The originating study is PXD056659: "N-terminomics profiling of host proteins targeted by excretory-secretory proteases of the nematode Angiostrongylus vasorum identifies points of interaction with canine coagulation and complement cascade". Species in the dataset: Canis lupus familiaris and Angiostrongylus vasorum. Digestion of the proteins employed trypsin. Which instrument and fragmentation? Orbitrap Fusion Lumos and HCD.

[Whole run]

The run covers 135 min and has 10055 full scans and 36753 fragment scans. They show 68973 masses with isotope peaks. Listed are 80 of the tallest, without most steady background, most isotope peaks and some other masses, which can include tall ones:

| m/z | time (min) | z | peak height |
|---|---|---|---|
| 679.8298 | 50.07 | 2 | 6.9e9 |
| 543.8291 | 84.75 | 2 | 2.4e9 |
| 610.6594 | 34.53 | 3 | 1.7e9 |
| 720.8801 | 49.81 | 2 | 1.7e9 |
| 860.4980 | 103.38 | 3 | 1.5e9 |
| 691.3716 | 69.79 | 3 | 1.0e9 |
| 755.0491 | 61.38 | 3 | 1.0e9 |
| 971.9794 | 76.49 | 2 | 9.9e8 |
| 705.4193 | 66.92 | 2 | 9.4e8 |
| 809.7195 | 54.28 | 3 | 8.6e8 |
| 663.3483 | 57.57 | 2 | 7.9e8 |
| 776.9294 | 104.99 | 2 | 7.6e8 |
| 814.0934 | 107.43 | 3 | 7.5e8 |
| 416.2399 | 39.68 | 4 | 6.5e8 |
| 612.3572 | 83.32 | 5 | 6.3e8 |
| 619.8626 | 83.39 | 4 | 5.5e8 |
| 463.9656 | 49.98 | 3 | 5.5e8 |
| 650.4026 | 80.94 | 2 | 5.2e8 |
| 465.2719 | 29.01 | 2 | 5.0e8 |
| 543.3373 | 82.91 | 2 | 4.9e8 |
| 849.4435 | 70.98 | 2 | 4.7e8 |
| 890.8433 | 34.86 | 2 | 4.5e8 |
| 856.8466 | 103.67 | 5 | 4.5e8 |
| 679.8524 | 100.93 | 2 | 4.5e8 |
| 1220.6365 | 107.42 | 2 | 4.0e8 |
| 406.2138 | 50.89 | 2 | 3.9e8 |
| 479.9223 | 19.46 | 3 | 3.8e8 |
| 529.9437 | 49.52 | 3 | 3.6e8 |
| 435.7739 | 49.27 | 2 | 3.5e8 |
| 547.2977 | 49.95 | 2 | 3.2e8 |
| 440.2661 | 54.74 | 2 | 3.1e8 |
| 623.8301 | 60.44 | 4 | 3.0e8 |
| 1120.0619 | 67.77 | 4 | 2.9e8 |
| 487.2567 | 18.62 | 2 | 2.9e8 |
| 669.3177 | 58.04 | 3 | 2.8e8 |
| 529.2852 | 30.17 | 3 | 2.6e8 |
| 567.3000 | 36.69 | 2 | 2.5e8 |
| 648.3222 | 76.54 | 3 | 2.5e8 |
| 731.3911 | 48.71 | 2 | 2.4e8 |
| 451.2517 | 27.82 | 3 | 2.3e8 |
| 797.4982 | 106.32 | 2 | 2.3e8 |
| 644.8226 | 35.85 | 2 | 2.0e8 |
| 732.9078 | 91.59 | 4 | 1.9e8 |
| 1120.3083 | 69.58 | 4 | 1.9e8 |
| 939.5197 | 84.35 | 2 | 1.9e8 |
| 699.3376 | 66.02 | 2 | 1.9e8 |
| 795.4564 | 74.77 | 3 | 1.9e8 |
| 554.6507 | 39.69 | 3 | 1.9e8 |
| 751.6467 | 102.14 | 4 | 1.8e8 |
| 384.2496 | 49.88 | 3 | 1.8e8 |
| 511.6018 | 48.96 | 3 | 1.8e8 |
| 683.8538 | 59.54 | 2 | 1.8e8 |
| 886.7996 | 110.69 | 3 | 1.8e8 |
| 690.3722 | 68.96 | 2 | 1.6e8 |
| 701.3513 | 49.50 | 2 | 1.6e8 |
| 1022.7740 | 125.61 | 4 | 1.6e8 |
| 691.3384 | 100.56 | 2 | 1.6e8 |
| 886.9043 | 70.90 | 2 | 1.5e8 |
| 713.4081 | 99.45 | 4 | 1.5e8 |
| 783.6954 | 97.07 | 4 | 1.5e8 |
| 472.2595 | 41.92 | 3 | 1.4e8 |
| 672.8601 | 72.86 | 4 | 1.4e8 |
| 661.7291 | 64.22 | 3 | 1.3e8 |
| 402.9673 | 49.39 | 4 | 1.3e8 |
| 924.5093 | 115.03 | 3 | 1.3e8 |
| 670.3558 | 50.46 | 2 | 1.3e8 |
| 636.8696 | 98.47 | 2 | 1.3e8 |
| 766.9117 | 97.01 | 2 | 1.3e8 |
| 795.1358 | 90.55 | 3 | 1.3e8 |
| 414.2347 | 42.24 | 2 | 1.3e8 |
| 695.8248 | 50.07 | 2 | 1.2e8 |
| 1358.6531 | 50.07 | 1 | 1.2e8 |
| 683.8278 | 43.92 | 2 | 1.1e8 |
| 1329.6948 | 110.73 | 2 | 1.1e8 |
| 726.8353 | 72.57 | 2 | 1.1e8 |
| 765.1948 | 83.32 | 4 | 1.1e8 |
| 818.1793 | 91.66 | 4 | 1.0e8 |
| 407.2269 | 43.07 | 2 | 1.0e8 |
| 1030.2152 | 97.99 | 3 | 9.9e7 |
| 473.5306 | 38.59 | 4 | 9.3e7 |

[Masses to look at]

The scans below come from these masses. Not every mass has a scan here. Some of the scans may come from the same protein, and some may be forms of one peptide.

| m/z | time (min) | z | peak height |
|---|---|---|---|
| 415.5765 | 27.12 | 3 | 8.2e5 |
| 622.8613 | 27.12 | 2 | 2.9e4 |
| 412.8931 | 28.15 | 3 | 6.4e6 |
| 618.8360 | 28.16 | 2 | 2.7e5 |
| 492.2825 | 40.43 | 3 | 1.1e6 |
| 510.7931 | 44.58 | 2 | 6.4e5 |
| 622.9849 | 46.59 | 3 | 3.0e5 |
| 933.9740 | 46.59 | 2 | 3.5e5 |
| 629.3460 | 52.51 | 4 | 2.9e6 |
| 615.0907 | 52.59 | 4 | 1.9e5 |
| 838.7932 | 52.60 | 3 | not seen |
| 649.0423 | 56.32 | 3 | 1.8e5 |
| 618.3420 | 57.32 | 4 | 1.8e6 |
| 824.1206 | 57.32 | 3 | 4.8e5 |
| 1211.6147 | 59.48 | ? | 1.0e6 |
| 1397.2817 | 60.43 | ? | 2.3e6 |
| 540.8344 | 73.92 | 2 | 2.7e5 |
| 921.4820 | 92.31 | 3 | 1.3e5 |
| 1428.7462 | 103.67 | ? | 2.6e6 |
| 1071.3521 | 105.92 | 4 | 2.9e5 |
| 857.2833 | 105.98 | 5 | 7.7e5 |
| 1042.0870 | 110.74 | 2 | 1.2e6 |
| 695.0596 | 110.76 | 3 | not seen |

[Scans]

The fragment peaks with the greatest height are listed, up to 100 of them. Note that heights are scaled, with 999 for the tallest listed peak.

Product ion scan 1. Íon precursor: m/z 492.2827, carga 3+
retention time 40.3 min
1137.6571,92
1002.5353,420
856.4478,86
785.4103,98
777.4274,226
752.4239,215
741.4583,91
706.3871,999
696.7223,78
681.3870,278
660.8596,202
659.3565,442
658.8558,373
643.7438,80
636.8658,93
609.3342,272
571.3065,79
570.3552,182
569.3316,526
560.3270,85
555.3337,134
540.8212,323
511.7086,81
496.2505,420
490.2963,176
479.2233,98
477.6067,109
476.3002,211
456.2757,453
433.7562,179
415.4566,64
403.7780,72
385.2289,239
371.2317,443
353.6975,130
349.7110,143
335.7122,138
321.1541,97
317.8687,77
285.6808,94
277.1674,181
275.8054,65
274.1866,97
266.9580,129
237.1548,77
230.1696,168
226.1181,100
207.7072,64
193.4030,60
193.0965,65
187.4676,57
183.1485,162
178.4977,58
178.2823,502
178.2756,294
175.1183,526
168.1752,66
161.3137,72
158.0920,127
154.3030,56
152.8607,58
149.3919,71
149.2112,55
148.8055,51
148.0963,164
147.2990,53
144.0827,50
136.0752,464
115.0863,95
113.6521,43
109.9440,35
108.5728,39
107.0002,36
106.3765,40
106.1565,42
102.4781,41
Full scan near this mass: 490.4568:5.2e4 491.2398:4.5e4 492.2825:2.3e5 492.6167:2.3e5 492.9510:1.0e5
What each peak is:
  175.1183 y1 +R
  496.2505 y4 +TGY
  609.3342 y5 +I
  706.3871 y6 +P
  353.6975 y6²⁺
  777.4274 y7 +A
  1002.5353 y9 +PQ
  237.1548 b2²⁺ +(tmt)-SR
  570.3552 b3 +P
  285.6808 b3²⁺
  349.7110 b4²⁺ +Q
  385.2289 b5²⁺ +A
  433.7562 b6²⁺ +P
  490.2963 b7²⁺ +I
  540.8212 b8²⁺ +T
  1137.6571 b9 +G
  569.3316 b9²⁺
  158.0920 y1-NH3
  321.1541 y2-NH3
  479.2233 y4-NH3
  571.3065 y10-NH3²⁺
  456.2757 b2-NH3
  277.1674 b3-NH3²⁺
  681.3870 b4-NH3
  752.4239 b5-NH3
  560.3270 b9-H2O²⁺
  226.1181 int PQ
  136.0752 imm(Y)
  230.1696 intact tag
Top hit: (tmt)-SRPQAPITGYR, very high, 99%

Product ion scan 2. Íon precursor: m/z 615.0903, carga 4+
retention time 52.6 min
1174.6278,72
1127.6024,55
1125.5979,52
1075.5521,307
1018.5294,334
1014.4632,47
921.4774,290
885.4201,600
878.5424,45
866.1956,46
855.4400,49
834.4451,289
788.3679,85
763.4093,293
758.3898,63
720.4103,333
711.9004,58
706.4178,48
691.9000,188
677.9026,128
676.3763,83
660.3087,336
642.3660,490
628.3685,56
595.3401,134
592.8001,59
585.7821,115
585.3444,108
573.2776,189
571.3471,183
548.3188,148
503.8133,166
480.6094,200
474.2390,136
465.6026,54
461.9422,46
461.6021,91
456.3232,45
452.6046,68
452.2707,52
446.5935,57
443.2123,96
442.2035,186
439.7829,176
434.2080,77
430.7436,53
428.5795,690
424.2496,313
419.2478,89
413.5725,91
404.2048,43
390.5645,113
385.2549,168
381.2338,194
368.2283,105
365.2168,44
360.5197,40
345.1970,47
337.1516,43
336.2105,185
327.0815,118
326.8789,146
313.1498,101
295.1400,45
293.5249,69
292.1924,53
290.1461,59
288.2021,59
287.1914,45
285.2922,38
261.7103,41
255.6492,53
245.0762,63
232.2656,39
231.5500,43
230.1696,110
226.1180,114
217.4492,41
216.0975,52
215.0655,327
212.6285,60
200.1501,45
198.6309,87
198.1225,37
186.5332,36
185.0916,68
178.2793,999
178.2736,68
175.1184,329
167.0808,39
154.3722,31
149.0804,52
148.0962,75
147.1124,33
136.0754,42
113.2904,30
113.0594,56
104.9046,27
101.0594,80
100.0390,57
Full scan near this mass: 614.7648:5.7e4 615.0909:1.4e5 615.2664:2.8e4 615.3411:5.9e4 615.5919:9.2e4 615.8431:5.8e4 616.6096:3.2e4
What each peak is:
  175.1184 y1 +R
  288.2021 y2 +L
  385.2549 y3 +P
  548.3188 y4 +Y
  676.3763 y5 +Q
  763.4093 y6 +S
  834.4451 y7 +A
  921.4774 y8 +S
  1018.5294 y9 +P
  1075.5521 y10 +G
  1174.6278 y11 +V
  287.1914 b1 +(tmt)-G
  424.2496 b2 +H
  212.6285 b2²⁺
  439.7829 b4²⁺ +PK(tmt)
  293.5249 b4³⁺
  503.8133 b5²⁺ +Q
  336.2105 b5³⁺
  585.3444 b6²⁺ +Y
  390.5645 b6³⁺
  642.3660 b7²⁺ +N
  428.5795 b7³⁺
  691.9000 b8²⁺ +V
  461.6021 b8³⁺
  720.4103 b9²⁺ +G
  480.6094 b9³⁺
  368.2283 y3-NH3
  711.9004 b9-NH3²⁺
  167.0808 int PS-H2O
  185.0916 int PS
  216.0975 int SQ
  313.1498 int GPSA
  136.0754 imm(Y)
  230.1696 intact tag
Top hit: (tmt)-GHPK(tmt)QYNVGPSASQYPLR, very high, 99%

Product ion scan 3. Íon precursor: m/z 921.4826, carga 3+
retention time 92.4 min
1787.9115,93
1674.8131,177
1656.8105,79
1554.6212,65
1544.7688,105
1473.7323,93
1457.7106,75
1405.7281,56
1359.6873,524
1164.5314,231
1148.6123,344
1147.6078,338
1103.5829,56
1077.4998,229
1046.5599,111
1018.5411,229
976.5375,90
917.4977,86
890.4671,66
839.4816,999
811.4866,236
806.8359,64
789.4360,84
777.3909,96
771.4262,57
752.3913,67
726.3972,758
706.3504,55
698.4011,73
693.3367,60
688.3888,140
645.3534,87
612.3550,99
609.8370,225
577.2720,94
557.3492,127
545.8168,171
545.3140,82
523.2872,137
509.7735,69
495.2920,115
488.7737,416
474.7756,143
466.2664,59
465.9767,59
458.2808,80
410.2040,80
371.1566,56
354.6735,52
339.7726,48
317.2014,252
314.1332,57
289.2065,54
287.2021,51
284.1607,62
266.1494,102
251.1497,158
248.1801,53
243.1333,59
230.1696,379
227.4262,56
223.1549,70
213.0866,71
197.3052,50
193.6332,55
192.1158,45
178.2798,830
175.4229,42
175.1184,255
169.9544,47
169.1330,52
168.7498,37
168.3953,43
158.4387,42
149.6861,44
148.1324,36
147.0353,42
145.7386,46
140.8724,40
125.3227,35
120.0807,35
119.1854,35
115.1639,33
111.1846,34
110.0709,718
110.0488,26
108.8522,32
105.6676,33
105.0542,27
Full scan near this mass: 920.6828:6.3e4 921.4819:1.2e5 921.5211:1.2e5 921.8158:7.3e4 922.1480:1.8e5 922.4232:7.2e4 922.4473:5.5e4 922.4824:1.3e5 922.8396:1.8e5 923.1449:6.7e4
What each peak is:
  175.1184 y1 +R
  577.2720 y4 +SWE
  777.3909 y6 +TV
  890.4671 y7 +L
  1046.5599 y9 +GV
  1147.6078 y10 +T
  1359.6873 y12 +PD
  1473.7323 y13 +N
  1544.7688 y14 +A
  317.2014 b1 +(tmt)-S
  612.3550 b4 +PPT
  726.3972 b5 +N
  839.4816 b6 +L
  976.5375 b7 +H
  488.7737 b7²⁺
  545.3140 b8²⁺ +L
  609.8370 b9²⁺ +E
  645.3534 b10²⁺ +A
  289.2065 a1
  698.4011 a5
  811.4866 a6
  213.0866 int PD
  223.1549 int LH-CO
  243.1333 int LE
  251.1497 int LH
  314.1332 int PDT
  371.1566 int PDTG
  410.2040 int PPTN
  523.2872 int PPTNL
  110.0709 imm(H)
  230.1696 intact tag
  1148.6123 y10+i
Top hit: (tmt)-SPPTNLHLEANPDTGVLTVSWER, very high, 99%

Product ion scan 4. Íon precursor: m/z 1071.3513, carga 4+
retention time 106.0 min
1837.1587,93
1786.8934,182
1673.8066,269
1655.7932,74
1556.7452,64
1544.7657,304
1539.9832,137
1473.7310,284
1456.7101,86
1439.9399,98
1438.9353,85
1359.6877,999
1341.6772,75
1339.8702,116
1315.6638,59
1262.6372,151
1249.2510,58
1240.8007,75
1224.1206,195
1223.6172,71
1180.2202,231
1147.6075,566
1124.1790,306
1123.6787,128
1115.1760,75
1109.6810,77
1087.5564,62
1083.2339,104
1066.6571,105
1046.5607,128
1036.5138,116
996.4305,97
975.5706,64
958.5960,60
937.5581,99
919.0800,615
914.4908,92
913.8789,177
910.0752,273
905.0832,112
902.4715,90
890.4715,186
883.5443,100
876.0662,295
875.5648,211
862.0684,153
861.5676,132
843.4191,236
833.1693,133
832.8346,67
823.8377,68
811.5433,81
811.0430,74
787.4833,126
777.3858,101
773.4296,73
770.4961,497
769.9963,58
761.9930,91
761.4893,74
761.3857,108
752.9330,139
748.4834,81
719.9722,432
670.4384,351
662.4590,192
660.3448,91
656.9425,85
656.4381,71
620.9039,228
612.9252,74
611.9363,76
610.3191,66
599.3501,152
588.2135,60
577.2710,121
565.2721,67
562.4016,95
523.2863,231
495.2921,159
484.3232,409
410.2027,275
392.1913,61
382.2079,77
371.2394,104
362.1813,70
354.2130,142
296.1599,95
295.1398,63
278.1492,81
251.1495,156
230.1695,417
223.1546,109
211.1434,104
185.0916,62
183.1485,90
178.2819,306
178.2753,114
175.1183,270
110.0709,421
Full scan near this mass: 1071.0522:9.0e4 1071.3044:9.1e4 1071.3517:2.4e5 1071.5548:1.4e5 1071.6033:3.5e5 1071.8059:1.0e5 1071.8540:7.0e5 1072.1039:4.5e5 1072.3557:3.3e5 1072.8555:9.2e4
Against scan 3, the neutral mass is about 1519.95 Da heavier. Shared peaks include that scan's y4, y6, y7, y9, y10, y12, y13 and y14. Moved by the same mass: that scan's b1 to 1837.1587 (b13 here).
What each peak is:
  175.1183 y1 +R
  577.2710 y4 +SWE
  777.3858 y6 +TV
  890.4715 y7 +L
  1046.5607 y9 +GV
  1147.6075 y10 +T
  1262.6372 y11 +D
  1359.6877 y12 +P
  1473.7310 y13 +N
  1544.7657 y14 +A
  1673.8066 y15 +E
  1786.8934 y16 +L
  1223.6172 y22²⁺
  883.5443 b6
  1240.8007 b7 +K(tmt)
  620.9039 b7²⁺
  1339.8702 b8 +V
  670.4384 b8²⁺
  1438.9353 b9 +V
  719.9722 b9²⁺
  1539.9832 b10 +T
  770.4961 b10²⁺
  875.5648 b12²⁺ +PL
  1837.1587 b13 +S
  919.0800 b13²⁺
  1066.6571 b16²⁺ +PPT
  1123.6787 b17²⁺ +N
  1180.2202 b18²⁺ +L
  832.8346 b19³⁺ +H
  1341.6772 y12-H2O
  1456.7101 y13-NH3
  1655.7932 y15-H2O
  761.4893 b10-H2O²⁺
  910.0752 b13-H2O²⁺
  958.5960 b14-H2O²⁺
  183.1485 int PI-CO
  185.0916 int SP
  211.1434 int PI
  223.1546 int LH-CO
  251.1495 int LH
  278.1492 int PPT-H2O
  296.1599 int PPT
  410.2027 int PPTN
  523.2863 int PPTNL
  660.3448 int PPTNLH
  110.0709 imm(H)
  230.1695 intact tag
  761.9930 b10-H2O²⁺+i
  833.1693 b19³⁺+i
  876.0662 b12²⁺+i
  1124.1790 b17²⁺+i
  1224.1206 y22²⁺+i
  1439.9399 b9+i
Top hit: DTPIVK(tmt)K(tmt)VVTPLSPPTNLHLEANPDTGVLTVSWER, very high, 98%

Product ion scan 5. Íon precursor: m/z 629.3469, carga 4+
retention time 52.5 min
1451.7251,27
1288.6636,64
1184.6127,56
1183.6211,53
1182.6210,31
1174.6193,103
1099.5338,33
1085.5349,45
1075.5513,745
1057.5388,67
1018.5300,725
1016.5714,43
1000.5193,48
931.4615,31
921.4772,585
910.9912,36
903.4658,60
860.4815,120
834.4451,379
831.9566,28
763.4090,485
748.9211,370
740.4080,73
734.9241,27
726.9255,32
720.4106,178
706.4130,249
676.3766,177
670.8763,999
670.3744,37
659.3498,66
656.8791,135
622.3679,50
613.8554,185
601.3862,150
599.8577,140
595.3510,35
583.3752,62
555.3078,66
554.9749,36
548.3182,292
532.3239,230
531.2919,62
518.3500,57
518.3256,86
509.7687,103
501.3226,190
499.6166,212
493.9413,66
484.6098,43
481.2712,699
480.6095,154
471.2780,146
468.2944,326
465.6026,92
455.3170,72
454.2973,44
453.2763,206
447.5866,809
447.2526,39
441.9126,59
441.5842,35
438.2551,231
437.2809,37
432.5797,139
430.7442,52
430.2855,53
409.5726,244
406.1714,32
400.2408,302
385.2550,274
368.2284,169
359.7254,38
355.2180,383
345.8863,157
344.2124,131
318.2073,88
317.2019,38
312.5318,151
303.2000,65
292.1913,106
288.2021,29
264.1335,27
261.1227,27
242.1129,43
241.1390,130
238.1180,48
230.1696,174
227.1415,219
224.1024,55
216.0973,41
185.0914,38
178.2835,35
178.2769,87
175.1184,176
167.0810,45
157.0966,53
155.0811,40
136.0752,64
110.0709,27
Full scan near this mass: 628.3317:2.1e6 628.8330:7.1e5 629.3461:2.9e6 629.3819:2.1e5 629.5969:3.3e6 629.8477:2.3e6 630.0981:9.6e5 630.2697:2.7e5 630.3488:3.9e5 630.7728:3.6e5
Against scan 2, the neutral mass is about 57.03 Da heavier. The peaks in common include scan 2's y4, y5, y6, y7, y8, y9, y10 and y11. Moved by the same mass, divided by the ion's charge: that scan's b1 to 344.2124 (b2 here), b2 to 481.2712 (b3 here), b2²⁺ to 241.1390 (b3²⁺ here), b4²⁺ to 468.2944 (b5²⁺ here), b4³⁺ to 312.5318 (b5³⁺ here).
What each peak is:
  175.1184 y1 +R
  288.2021 y2 +L
  385.2550 y3 +P
  548.3182 y4 +Y
  676.3766 y5 +Q
  763.4090 y6 +S
  834.4451 y7 +A
  921.4772 y8 +S
  1018.5300 y9 +P
  509.7687 y9²⁺
  1075.5513 y10 +G
  1174.6193 y11 +V
  1288.6636 y12 +N
  1451.7251 y13 +Y
  344.2124 b2 +(tmt)-GG
  481.2712 b3 +H
  241.1390 b3²⁺
  468.2944 b5²⁺ +PK(tmt)
  312.5318 b5³⁺
  532.3239 b6²⁺ +Q
  355.2180 b6³⁺
  613.8554 b7²⁺ +Y
  409.5726 b7³⁺
  670.8763 b8²⁺ +N
  447.5866 b8³⁺
  720.4106 b9²⁺ +V
  480.6095 b9³⁺
  748.9211 b10²⁺ +G
  499.6166 b10³⁺
  368.2284 y3-NH3
  531.2919 y4-NH3
  659.3498 y5-NH3
  903.4658 y8-H2O
  1000.5193 y9-H2O
  1057.5388 y10-H2O
  740.4080 b10-NH3²⁺
  831.9566 b12-H2O²⁺
  910.9912 b14-H2O²⁺
  453.2763 a3
  155.0811 int GP
  157.0966 int VG
  167.0810 int PS-H2O
  185.0914 int PS
  216.0973 int SQ
  224.1024 int GPS-H2O
  242.1129 int GPS
  261.1227 int YP
  406.1714 int QYN
  455.3170 int PK(tmt)
  583.3752 int PK(tmt)Q
  860.4815 int PK(tmt)QYN
  110.0709 imm(H)
  136.0752 imm(Y)
  230.1696 intact tag
Top hit: (tmt)-GGHPK(tmt)QYNVGPSASQYPLR, very high, 99%

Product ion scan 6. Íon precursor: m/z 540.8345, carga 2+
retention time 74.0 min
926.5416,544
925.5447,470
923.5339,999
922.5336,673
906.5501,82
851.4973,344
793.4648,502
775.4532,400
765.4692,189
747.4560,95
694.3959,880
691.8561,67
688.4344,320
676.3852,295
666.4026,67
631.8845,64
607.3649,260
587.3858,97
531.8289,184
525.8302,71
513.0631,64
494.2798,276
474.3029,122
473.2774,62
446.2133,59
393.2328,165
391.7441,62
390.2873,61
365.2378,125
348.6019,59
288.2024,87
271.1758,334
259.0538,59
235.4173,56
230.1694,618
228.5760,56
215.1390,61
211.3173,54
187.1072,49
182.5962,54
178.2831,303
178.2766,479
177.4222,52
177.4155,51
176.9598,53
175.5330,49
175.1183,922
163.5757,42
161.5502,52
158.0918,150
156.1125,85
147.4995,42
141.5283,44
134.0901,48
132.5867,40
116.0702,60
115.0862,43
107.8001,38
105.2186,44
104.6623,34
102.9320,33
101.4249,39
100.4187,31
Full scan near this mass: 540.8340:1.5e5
What each peak is:
  175.1183 y1 +R
  288.2024 y2 +L
  474.3029 y4 +SV
  587.3858 y5 +I
  688.4344 y6 +T
  393.2328 b1 +(tmt)-Y
  494.2798 b2 +T
  607.3649 b3 +I
  694.3959 b4 +S
  793.4648 b5 +V
  906.5501 b6 +L
  158.0918 y1-NH3
  271.1758 y2-NH3
  676.3852 b4-H2O
  775.4532 b5-H2O
  365.2378 a1
  666.4026 a4
  765.4692 a5
  531.8289 precursor-H2O²⁺
  187.1072 int SV
  215.1390 int TI
  230.1694 intact tag
Top hit: (tmt)-YTISVLR, very high, 99%

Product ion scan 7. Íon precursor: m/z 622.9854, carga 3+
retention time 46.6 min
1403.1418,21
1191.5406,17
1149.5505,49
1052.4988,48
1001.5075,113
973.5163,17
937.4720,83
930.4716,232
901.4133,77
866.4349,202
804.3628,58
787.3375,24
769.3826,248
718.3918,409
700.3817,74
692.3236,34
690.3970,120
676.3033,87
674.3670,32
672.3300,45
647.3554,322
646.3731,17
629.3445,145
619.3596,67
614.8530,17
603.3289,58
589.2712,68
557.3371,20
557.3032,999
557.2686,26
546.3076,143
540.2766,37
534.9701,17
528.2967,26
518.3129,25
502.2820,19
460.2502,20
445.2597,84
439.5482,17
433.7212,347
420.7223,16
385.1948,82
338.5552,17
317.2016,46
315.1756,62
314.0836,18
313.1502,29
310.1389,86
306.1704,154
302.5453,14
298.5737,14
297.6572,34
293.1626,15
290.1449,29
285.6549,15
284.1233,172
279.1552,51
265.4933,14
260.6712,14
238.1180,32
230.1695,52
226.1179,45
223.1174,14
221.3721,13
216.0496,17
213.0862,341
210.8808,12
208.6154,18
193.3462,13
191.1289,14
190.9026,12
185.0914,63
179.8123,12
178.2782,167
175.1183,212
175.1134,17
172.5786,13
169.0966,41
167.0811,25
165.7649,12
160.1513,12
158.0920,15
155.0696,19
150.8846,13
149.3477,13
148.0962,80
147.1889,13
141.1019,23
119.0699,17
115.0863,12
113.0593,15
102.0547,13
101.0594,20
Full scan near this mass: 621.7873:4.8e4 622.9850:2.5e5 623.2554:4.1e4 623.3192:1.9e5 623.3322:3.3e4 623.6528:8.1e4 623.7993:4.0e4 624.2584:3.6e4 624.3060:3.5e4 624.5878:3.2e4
What each peak is:
  175.1183 y1 +R
  290.1449 y2 +D
  460.2502 y4 +AV
  557.3032 y5 +P
  279.1552 y5²⁺
  672.3300 y6 +D
  769.3826 y7 +P
  385.1948 y7²⁺
  866.4349 y8 +P
  433.7212 y8²⁺
  937.4720 y9 +A
  1052.4988 y10 +D
  1149.5505 y11 +P
  317.2016 b1 +(tmt)-S
  445.2597 b2 +Q
  546.3076 b3 +T
  647.3554 b4 +T
  718.3918 b5 +A
  930.4716 b7 +PD
  1001.5075 b8 +A
  158.0920 y1-NH3
  540.2766 y5-NH3
  528.2967 b3-H2O
  629.3445 b4-H2O
  700.3817 b5-H2O
  518.3129 a3
  619.3596 a4
  690.3970 a5
  973.5163 a8
  141.1019 int AP-CO
  169.0966 int AP
  185.0914 int PD-CO
  213.0862 int PD
  284.1233 int APD
  310.1389 int PPD
  230.1695 intact tag
Top hit: (tmt)-SQTTAPDAPPDPAVDR, very high, 99%

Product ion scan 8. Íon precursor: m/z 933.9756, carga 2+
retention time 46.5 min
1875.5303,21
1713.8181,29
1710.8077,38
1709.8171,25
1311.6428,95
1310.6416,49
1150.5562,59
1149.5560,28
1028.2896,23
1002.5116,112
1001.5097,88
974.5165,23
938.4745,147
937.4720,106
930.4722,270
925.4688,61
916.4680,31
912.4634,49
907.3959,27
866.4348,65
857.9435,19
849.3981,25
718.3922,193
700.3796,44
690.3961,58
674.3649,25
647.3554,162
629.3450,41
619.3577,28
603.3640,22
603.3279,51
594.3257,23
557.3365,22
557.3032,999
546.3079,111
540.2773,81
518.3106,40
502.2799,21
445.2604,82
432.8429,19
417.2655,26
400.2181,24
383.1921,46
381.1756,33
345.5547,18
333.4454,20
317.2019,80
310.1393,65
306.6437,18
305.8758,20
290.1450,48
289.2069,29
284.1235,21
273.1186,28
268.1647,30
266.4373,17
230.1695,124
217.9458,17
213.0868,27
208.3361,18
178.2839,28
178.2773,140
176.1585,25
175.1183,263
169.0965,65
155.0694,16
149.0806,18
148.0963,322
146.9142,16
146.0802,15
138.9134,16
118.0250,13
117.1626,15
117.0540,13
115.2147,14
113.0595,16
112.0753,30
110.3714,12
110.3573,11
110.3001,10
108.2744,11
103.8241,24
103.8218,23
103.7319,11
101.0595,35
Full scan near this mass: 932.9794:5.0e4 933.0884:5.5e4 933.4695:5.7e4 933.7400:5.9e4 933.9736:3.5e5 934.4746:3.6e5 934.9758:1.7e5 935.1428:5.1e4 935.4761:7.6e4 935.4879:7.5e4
The same neutral mass as scan 7, in a different charge state and at about the same time. Recurring here: that scan's b7, b8, y1, y2, y5, y8, y9 and y11.
What each peak is:
  175.1183 y1 +R
  290.1450 y2 +D
  557.3032 y5 +PAV
  866.4348 y8 +PPD
  937.4720 y9 +A
  1149.5560 y11 +PD
  317.2019 b1 +(tmt)-S
  445.2604 b2 +Q
  546.3079 b3 +T
  647.3554 b4 +T
  718.3922 b5 +A
  930.4722 b7 +PD
  1001.5097 b8 +A
  1310.6416 b11 +PPD
  273.1186 y2-NH3
  540.2773 y5-NH3
  629.3450 b4-H2O
  700.3796 b5-H2O
  912.4634 b7-H2O
  289.2069 a1
  417.2655 a2
  518.3106 a3
  619.3577 a4
  690.3961 a5
  169.0965 int AP
  213.0868 int PD
  268.1647 int PAV
  284.1235 int APD
  310.1393 int PPD
  381.1756 int PDAP
  383.1921 int DPAV
  230.1695 intact tag
Top hit: (tmt)-SQTTAPDAPPDPAVDR, very high, 99%

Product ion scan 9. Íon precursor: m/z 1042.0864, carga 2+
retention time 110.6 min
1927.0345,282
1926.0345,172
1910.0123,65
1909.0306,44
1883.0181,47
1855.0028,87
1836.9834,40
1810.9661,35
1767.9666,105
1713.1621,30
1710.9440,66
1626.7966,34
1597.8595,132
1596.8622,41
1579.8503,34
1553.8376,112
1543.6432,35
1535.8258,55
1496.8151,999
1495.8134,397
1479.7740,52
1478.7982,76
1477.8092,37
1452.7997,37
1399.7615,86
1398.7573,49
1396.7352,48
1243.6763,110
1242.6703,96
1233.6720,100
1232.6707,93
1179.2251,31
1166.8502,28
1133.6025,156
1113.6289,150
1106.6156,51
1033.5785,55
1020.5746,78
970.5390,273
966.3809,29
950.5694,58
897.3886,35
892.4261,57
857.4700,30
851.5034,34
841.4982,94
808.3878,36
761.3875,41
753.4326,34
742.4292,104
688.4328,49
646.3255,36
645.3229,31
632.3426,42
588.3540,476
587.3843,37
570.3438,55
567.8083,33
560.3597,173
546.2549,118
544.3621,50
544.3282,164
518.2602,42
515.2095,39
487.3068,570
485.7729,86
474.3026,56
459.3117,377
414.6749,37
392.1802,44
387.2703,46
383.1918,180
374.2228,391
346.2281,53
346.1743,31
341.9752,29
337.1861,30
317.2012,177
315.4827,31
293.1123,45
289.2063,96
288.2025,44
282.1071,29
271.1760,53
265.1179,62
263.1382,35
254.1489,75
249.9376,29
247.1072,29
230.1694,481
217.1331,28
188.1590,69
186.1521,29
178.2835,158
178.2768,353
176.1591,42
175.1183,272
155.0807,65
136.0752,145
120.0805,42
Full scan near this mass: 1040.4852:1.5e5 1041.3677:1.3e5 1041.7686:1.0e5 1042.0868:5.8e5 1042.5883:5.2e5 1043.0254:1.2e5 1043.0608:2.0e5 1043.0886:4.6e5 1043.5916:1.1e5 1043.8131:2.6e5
Relative to scan 6, the neutral mass is about 1002.50 Da heavier. Recurring here: scan 6's y1, y2, y4, y5 and y6.
What each peak is:
  175.1183 y1 +R
  288.2025 y2 +L
  387.2703 y3 +V
  474.3026 y4 +S
  587.3843 y5 +I
  688.4328 y6 +T
  851.5034 y7 +Y
  950.5694 y8 +V
  1113.6289 y9 +Y
  1242.6703 y10 +E
  1398.7573 y12 +GV
  1495.8134 y13 +P
  1596.8622 y14 +T
  317.2012 b1 +(tmt)-S
  374.2228 b2 +G
  487.3068 b3 +L
  588.3540 b4 +T
  742.4292 b6 +PG
  841.4982 b7 +V
  970.5390 b8 +E
  1133.6025 b9 +Y
  1232.6707 b10 +V
  271.1760 y2-NH3
  1477.8092 y13-H2O
  570.3438 b4-H2O
  289.2063 a1
  346.2281 a2
  459.3117 a3
  560.3597 a4
  1033.5785 precursor-NH3²⁺
  155.0807 int PG
  247.1072 int YT-H2O
  254.1489 int PGV
  263.1382 int YV
  265.1179 int YT
  293.1123 int EY
  383.1918 int PGVE
  392.1802 int VEY
  546.2549 int PGVEY
  645.3229 int PGVEYV
  136.0752 imm(Y)
  230.1694 intact tag
  1233.6720 b10+i
  1243.6763 y10+i
Top hit: (tmt)-SGLTPGVEYVYTISVLR, very high, 99%

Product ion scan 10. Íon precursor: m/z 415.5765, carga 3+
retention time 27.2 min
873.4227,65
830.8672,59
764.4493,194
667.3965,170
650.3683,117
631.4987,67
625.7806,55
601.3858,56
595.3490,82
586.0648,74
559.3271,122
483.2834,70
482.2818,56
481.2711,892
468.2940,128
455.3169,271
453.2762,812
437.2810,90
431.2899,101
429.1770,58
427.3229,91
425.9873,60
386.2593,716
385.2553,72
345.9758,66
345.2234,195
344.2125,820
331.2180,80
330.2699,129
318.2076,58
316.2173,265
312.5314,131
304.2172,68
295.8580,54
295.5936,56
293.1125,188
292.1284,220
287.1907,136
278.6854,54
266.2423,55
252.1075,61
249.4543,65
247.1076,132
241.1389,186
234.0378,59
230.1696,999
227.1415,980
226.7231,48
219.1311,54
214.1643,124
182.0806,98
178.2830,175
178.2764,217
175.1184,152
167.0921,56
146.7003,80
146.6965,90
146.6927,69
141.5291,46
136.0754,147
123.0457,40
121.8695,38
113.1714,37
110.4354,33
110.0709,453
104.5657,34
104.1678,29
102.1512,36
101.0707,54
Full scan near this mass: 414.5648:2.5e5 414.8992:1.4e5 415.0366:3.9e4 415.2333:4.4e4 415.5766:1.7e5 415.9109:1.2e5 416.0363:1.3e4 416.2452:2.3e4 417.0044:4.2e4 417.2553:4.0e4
Compared with scan 5, this peptide measures about 1269.65 Da lighter. Shared peaks include that scan's b2, b3, b3²⁺ and b5²⁺. Shifted by that mass: that scan's y13 to 182.0806 (y1 here).
What each peak is:
  182.0806 y1 +Y
  667.3965 y3 +K(tmt)Q
  764.4493 y4 +P
  287.1907 b1 +(tmt)-G
  344.2125 b2 +G
  481.2711 b3 +H
  241.1389 b3²⁺
  468.2940 b5²⁺ +PK(tmt)
  292.1284 y2-H2O
  293.1125 y2-NH3
  650.3683 y3-NH3
  316.2173 a2
  453.2762 a3
  101.0707 imm(Q)
  110.0709 imm(H)
  136.0754 imm(Y)
  230.1696 intact tag
Top hit: (tmt)-GGHPK(tmt)QY, very high, 98%

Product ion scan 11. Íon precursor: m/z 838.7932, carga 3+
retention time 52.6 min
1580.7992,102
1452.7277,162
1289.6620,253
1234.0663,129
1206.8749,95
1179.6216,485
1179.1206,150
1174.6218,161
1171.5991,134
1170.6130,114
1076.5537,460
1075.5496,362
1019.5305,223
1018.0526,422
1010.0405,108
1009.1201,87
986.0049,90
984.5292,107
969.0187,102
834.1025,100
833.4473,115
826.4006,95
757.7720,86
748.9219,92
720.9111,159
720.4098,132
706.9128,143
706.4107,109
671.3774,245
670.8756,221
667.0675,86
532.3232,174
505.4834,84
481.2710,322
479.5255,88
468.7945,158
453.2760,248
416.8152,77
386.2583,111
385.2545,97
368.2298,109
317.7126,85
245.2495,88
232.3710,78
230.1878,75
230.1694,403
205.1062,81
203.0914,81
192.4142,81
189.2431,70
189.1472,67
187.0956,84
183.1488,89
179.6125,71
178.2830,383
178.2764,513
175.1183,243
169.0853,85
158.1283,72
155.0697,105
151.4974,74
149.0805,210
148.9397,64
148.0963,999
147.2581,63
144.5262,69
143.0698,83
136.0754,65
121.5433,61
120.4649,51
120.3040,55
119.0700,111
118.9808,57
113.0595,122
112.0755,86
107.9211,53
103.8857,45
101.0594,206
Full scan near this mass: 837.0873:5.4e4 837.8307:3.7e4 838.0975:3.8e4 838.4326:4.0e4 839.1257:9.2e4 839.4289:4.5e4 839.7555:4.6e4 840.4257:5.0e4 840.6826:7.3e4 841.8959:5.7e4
The same neutral mass as scan 5, in a different charge state and at about the same time. The peaks in common include that scan's b6²⁺, b8²⁺, b9²⁺, b10²⁺, y1, y3, y10 and y11.
What each peak is:
  175.1183 y1 +R
  385.2545 y3 +PL
  1075.5496 y10
  1174.6218 y11 +V
  969.0187 y15²⁺
  481.2710 b3 +(tmt)-GGH
  532.3232 b6²⁺ +PK(tmt)Q
  670.8756 b8²⁺ +YN
  720.4098 b9²⁺ +V
  748.9219 b10²⁺ +G
  368.2298 y3-NH3
  453.2760 a3
  136.0754 imm(Y)
  230.1694 intact tag
  671.3774 b8²⁺+i
  720.9111 b9²⁺+i
  1076.5537 y10+i
Top hit: (tmt)-GGHPK(tmt)QYNVGPSASQYPLR, high, 90%

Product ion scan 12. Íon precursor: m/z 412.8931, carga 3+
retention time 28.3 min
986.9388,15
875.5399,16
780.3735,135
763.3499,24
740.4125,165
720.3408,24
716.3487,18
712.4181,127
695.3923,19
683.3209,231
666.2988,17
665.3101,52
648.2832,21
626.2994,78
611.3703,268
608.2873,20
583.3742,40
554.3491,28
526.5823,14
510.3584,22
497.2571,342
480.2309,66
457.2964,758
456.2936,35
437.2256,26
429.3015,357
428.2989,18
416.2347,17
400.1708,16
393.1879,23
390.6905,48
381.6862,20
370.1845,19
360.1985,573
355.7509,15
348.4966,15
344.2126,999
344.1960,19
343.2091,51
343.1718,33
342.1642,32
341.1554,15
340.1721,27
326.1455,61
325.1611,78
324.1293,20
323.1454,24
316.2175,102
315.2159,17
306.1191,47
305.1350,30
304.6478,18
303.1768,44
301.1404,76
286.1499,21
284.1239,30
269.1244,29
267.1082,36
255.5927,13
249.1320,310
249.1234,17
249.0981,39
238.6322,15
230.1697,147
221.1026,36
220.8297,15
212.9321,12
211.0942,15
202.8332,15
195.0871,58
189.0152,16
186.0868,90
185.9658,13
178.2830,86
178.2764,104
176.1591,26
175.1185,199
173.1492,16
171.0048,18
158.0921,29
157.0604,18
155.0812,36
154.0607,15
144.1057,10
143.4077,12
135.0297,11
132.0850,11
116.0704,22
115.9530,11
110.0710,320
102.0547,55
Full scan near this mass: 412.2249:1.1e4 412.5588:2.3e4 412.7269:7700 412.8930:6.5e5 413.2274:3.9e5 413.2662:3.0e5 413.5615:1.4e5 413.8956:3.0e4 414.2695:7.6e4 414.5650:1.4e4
What each peak is:
  175.1185 y1 +R
  303.1768 y2 +Q
  360.1985 y3 +G
  497.2571 y4 +H
  249.1320 y4²⁺
  626.2994 y5 +E
  683.3209 y6 +G
  342.1642 y6²⁺
  780.3735 y7 +P
  390.6905 y7²⁺
  344.2126 b1 +(tmt)-N
  457.2964 b2 +L
  554.3491 b3 +P
  611.3703 b4 +G
  740.4125 b5 +E
  158.0921 y1-NH3
  286.1499 y2-NH3
  343.1718 y3-NH3
  480.2309 y4-NH3
  608.2873 y5-H2O
  304.6478 y5-H2O²⁺
  665.3101 y6-H2O
  666.2988 y6-NH3
  763.3499 y7-NH3
  381.6862 y7-H2O²⁺
  316.2175 a1
  429.3015 a2
  583.3742 a4
  712.4181 a5
  155.0812 int PG
  186.0868 int GQ
  195.0871 int HG
  249.0981 int EH-H2O
  267.1082 int EH
  284.1239 int PGE
  306.1191 int GEH-H2O
  323.1454 int HGQ
  324.1293 int GEH
  102.0547 imm(E)
  110.0710 imm(H)
  230.1697 intact tag
Top hit: (tmt)-NLPGEHGQR, very high, 99%

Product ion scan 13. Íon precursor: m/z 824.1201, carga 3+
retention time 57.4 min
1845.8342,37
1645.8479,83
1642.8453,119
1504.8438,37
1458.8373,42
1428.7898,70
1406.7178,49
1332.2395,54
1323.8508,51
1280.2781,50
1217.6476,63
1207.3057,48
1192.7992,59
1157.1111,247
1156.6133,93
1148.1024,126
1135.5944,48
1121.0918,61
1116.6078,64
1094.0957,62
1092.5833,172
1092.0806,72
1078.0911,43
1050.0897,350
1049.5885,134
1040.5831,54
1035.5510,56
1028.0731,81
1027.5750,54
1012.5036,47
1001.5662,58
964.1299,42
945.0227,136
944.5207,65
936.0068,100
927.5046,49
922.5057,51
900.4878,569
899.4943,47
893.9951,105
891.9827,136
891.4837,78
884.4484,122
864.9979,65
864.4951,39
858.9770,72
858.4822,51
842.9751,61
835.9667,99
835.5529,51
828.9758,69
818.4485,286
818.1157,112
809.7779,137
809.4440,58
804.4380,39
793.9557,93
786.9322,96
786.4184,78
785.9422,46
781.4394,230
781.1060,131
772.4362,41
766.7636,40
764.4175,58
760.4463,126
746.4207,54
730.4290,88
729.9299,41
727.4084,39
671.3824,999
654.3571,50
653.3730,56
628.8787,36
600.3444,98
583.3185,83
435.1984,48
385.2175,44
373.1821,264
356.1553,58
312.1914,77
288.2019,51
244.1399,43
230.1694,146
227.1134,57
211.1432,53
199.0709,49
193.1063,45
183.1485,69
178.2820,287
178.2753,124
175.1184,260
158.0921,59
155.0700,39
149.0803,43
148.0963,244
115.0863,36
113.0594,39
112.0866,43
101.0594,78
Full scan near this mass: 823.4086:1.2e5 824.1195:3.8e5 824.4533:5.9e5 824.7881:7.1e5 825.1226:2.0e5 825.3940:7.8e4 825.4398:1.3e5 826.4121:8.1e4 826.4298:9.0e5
What each peak is:
  175.1184 y1 +R
  288.2019 y2 +L
  600.3444 y5 +PTN
  671.3824 y6 +A
  899.4943 y8 +LD
  628.8787 y9²⁺ +K(tmt)
  1458.8373 y11 +TT
  729.9299 y11²⁺
  793.9557 y12²⁺ +Q
  858.4822 y13²⁺ +E
  893.9951 y14²⁺ +A
  944.5207 y15²⁺ +T
  1049.5885 y17²⁺ +PL
  781.1060 y19³⁺ +SR
  373.1821 b3 +ESR
  583.3185 b5 +PL
  884.4484 b8 +TAE
  1012.5036 b9 +Q
  842.9751 b13²⁺
  900.4878 b14²⁺ +D
  936.0068 b15²⁺ +A
  1092.0806 b18²⁺ +PTN
  158.0921 y1-NH3
  385.2175 y3-NH3
  653.3730 y6-H2O
  654.3571 y6-NH3
  1040.5831 y17-H2O²⁺
  199.0709 b2-H2O
  356.1553 b3-NH3
  891.4837 b14-H2O²⁺
  891.9827 b14-NH3²⁺
  818.1157 precursor-H2O³⁺
  818.4485 precursor-NH3³⁺
  183.1485 int PL-CO
  211.1432 int PL
  244.1399 int SR
  312.1914 int PLT
  112.0866 imm(R-NH3)
  230.1694 intact tag
  781.4394 y19³⁺+i
  858.9770 y13²⁺+i
  945.0227 y15²⁺+i
  1092.5833 b18²⁺+i
Top hit: ESRPLTAEQTTK(tmt)LDAPTNLR, very high, 99%

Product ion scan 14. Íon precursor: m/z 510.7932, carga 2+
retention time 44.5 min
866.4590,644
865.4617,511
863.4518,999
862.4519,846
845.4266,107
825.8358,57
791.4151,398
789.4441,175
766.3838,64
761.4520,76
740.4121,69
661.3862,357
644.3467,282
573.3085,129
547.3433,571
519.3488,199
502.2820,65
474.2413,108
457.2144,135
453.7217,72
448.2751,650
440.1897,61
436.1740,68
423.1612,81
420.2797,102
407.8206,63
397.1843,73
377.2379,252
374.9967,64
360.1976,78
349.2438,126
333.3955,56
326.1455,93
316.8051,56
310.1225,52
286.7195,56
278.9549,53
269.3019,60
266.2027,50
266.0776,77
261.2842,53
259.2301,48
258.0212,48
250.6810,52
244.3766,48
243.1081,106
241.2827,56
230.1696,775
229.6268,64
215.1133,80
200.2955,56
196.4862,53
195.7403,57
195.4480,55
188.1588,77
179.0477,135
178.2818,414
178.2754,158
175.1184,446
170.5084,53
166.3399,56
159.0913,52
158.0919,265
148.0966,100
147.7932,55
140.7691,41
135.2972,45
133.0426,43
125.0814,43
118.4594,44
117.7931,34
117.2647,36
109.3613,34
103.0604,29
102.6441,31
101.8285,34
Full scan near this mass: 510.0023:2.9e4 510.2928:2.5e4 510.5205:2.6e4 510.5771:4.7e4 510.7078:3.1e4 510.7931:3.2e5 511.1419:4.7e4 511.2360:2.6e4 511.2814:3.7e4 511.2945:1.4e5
What each peak is:
  175.1184 y1 +R
  360.1976 y3 +QG
  474.2413 y4 +N
  573.3085 y5 +V
  644.3467 y6 +A
  377.2379 b1 +(tmt)-F
  448.2751 b2 +A
  547.3433 b3 +V
  661.3862 b4 +N
  789.4441 b5 +Q
  158.0919 y1-NH3
  215.1133 y2-NH3
  457.2144 y4-NH3
  349.2438 a1
  420.2797 a2
  519.3488 a3
  761.4520 a5
  502.2820 precursor-NH3²⁺
  230.1696 intact tag
Top hit: (tmt)-FAVNQGR, very high, 99%

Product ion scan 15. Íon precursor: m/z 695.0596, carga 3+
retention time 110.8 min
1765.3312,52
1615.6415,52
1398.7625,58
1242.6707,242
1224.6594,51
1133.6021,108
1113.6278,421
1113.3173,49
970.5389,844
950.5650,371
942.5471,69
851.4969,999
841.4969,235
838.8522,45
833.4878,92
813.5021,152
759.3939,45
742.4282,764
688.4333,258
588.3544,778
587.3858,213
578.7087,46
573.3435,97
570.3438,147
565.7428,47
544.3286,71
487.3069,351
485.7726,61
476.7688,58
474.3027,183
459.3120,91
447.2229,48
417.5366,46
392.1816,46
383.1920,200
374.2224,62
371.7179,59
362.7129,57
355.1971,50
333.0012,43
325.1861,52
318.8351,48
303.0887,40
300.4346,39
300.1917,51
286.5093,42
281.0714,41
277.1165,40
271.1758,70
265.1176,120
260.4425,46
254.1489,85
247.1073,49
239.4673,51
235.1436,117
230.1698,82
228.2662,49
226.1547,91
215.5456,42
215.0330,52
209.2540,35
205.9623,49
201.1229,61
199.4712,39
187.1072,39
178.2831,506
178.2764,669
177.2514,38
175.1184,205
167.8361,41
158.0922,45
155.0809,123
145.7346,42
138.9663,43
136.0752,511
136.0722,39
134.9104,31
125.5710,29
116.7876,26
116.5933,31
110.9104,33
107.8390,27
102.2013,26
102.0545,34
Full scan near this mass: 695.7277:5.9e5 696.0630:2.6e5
The same neutral mass as scan 9, at another charge and at about the same time. Shared peaks include scan 9's y4, y5, y6, y7, y8, y9, y10 and y12.
What each peak is:
  175.1184 y1 +R
  474.3027 y4 +SVL
  587.3858 y5 +I
  688.4333 y6 +T
  851.4969 y7 +Y
  950.5650 y8 +V
  1113.6278 y9 +Y
  1242.6707 y10 +E
  1398.7625 y12 +GV
  374.2224 b2 +(tmt)-SG
  487.3069 b3 +L
  588.3544 b4 +T
  742.4282 b6 +PG
  841.4969 b7 +V
  970.5389 b8 +E
  1133.6021 b9 +Y
  158.0922 y1-NH3
  271.1758 y2-NH3
  833.4878 y7-H2O
  1224.6594 y10-H2O
  570.3438 b4-H2O
  459.3120 a3
  813.5021 a7
  942.5471 a8
  155.0809 int PG
  187.1072 int SV
  201.1229 int IS
  247.1073 int YT-H2O
  254.1489 int PGV
  265.1176 int YT
  300.1917 int ISV
  355.1971 int TPGV
  383.1920 int PGVE
  392.1816 int VEY
  102.0545 imm(E)
  136.0752 imm(Y)
  230.1698 intact tag
Top hit: (tmt)-SGLTPGVEYVYTISVLR, very high, 99%

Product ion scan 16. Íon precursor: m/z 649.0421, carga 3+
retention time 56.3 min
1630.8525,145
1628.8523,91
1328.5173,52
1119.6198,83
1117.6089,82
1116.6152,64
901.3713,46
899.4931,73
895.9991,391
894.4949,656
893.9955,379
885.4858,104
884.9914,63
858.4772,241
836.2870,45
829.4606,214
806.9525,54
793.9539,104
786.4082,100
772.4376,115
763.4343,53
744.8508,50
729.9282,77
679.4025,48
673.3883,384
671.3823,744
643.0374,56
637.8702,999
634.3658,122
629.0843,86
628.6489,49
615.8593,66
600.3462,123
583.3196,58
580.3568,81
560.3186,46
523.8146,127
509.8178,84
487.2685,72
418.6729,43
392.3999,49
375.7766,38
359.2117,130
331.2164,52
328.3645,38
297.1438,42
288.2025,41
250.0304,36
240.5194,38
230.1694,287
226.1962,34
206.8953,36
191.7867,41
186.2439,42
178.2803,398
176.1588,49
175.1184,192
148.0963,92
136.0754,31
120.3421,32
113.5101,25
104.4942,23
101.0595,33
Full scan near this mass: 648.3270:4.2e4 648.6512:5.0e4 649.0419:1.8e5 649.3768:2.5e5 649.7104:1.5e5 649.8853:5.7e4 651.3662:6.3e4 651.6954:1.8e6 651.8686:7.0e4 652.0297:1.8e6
Relative to scan 13, this peptide measures about 525.23 Da lighter. Shared peaks include that scan's y1, y2, y5, y6, y8, y11²⁺ and y12²⁺. Shifted by that mass, divided by the ion's charge: scan 13's b8 to 359.2117 (b1 here), b9 to 487.2685 (b2 here), b13²⁺ to 580.3568 (b6²⁺ here), b14²⁺ to 637.8702 (b7²⁺ here), b15²⁺ to 673.3883 (b8²⁺ here).
What each peak is:
  175.1184 y1 +R
  288.2025 y2 +L
  600.3462 y5 +PTN
  671.3823 y6 +A
  786.4082 y7 +D
  899.4931 y8 +L
  679.4025 y10²⁺ +TK(tmt)
  729.9282 y11²⁺ +T
  793.9539 y12²⁺ +Q
  359.2117 b1 +(tmt)-E
  487.2685 b2 +Q
  523.8146 b5²⁺ +TTK(tmt)
  580.3568 b6²⁺ +L
  637.8702 b7²⁺ +D
  673.3883 b8²⁺ +A
  772.4376 b10²⁺ +PT
  829.4606 b11²⁺ +N
  583.3196 y5-NH3
  763.4343 b10-H2O²⁺
  331.2164 a1
  560.3186 a3
  643.0374 precursor-H2O³⁺
  230.1694 intact tag
Top hit: (tmt)-EQTTK(tmt)LDAPTNLR, very high, 99%

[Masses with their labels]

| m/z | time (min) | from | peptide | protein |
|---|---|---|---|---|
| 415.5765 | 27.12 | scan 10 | (tmt)-GGHPK(tmt)QY | FN1 |
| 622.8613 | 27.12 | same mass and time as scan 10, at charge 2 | (tmt)-GGHPK(tmt)QY | FN1 |
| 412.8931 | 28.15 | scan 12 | (tmt)-NLPGEHGQR | FN1 |
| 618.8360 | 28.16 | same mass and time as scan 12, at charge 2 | (tmt)-NLPGEHGQR | FN1 |
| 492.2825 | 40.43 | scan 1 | (tmt)-SRPQAPITGYR | FN1 |
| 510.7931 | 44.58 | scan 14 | (tmt)-FAVNQGR | FN1 |
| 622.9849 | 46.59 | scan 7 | (tmt)-SQTTAPDAPPDPAVDR | FN1 |
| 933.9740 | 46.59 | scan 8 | (tmt)-SQTTAPDAPPDPAVDR | FN1 |
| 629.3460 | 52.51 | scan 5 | (tmt)-GGHPK(tmt)QYNVGPSASQYPLR | FN1 |
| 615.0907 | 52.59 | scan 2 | (tmt)-GHPK(tmt)QYNVGPSASQYPLR | FN1 |
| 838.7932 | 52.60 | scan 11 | (tmt)-GGHPK(tmt)QYNVGPSASQYPLR | FN1 |
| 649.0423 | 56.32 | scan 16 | (tmt)-EQTTK(tmt)LDAPTNLR | FN1 |
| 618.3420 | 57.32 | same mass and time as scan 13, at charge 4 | ESRPLTAEQTTK(tmt)LDAPTNLR | FN1 |
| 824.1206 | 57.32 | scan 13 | ESRPLTAEQTTK(tmt)LDAPTNLR | FN1 |
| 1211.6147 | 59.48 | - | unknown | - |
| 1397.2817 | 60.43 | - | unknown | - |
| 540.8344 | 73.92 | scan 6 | (tmt)-YTISVLR | FN1 |
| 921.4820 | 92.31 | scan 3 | (tmt)-SPPTNLHLEANPDTGVLTVSWER | FN1 |
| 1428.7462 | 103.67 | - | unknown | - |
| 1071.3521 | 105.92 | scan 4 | DTPIVK(tmt)K(tmt)VVTPLSPPTNLHLEANPDTGVLTVSWER | FN1 |
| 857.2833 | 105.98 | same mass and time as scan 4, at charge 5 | DTPIVK(tmt)K(tmt)VVTPLSPPTNLHLEANPDTGVLTVSWER | FN1 |
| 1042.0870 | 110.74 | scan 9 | (tmt)-SGLTPGVEYVYTISVLR | FN1 |
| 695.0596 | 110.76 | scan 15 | (tmt)-SGLTPGVEYVYTISVLR | FN1 |

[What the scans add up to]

- Scans 1, 2, 3, 4, 5, 6, 7, 8, 9, 10, 11, 12, 13, 14, 15 and 16: 13 peptides of Fibronectin (FN1, Q28275, Canis lupus). These scans cover residues 770-785, 796-806, 909-917, 942-968, 1000-1018, 1105-1121 and 1127-1161 of its 2208 residues.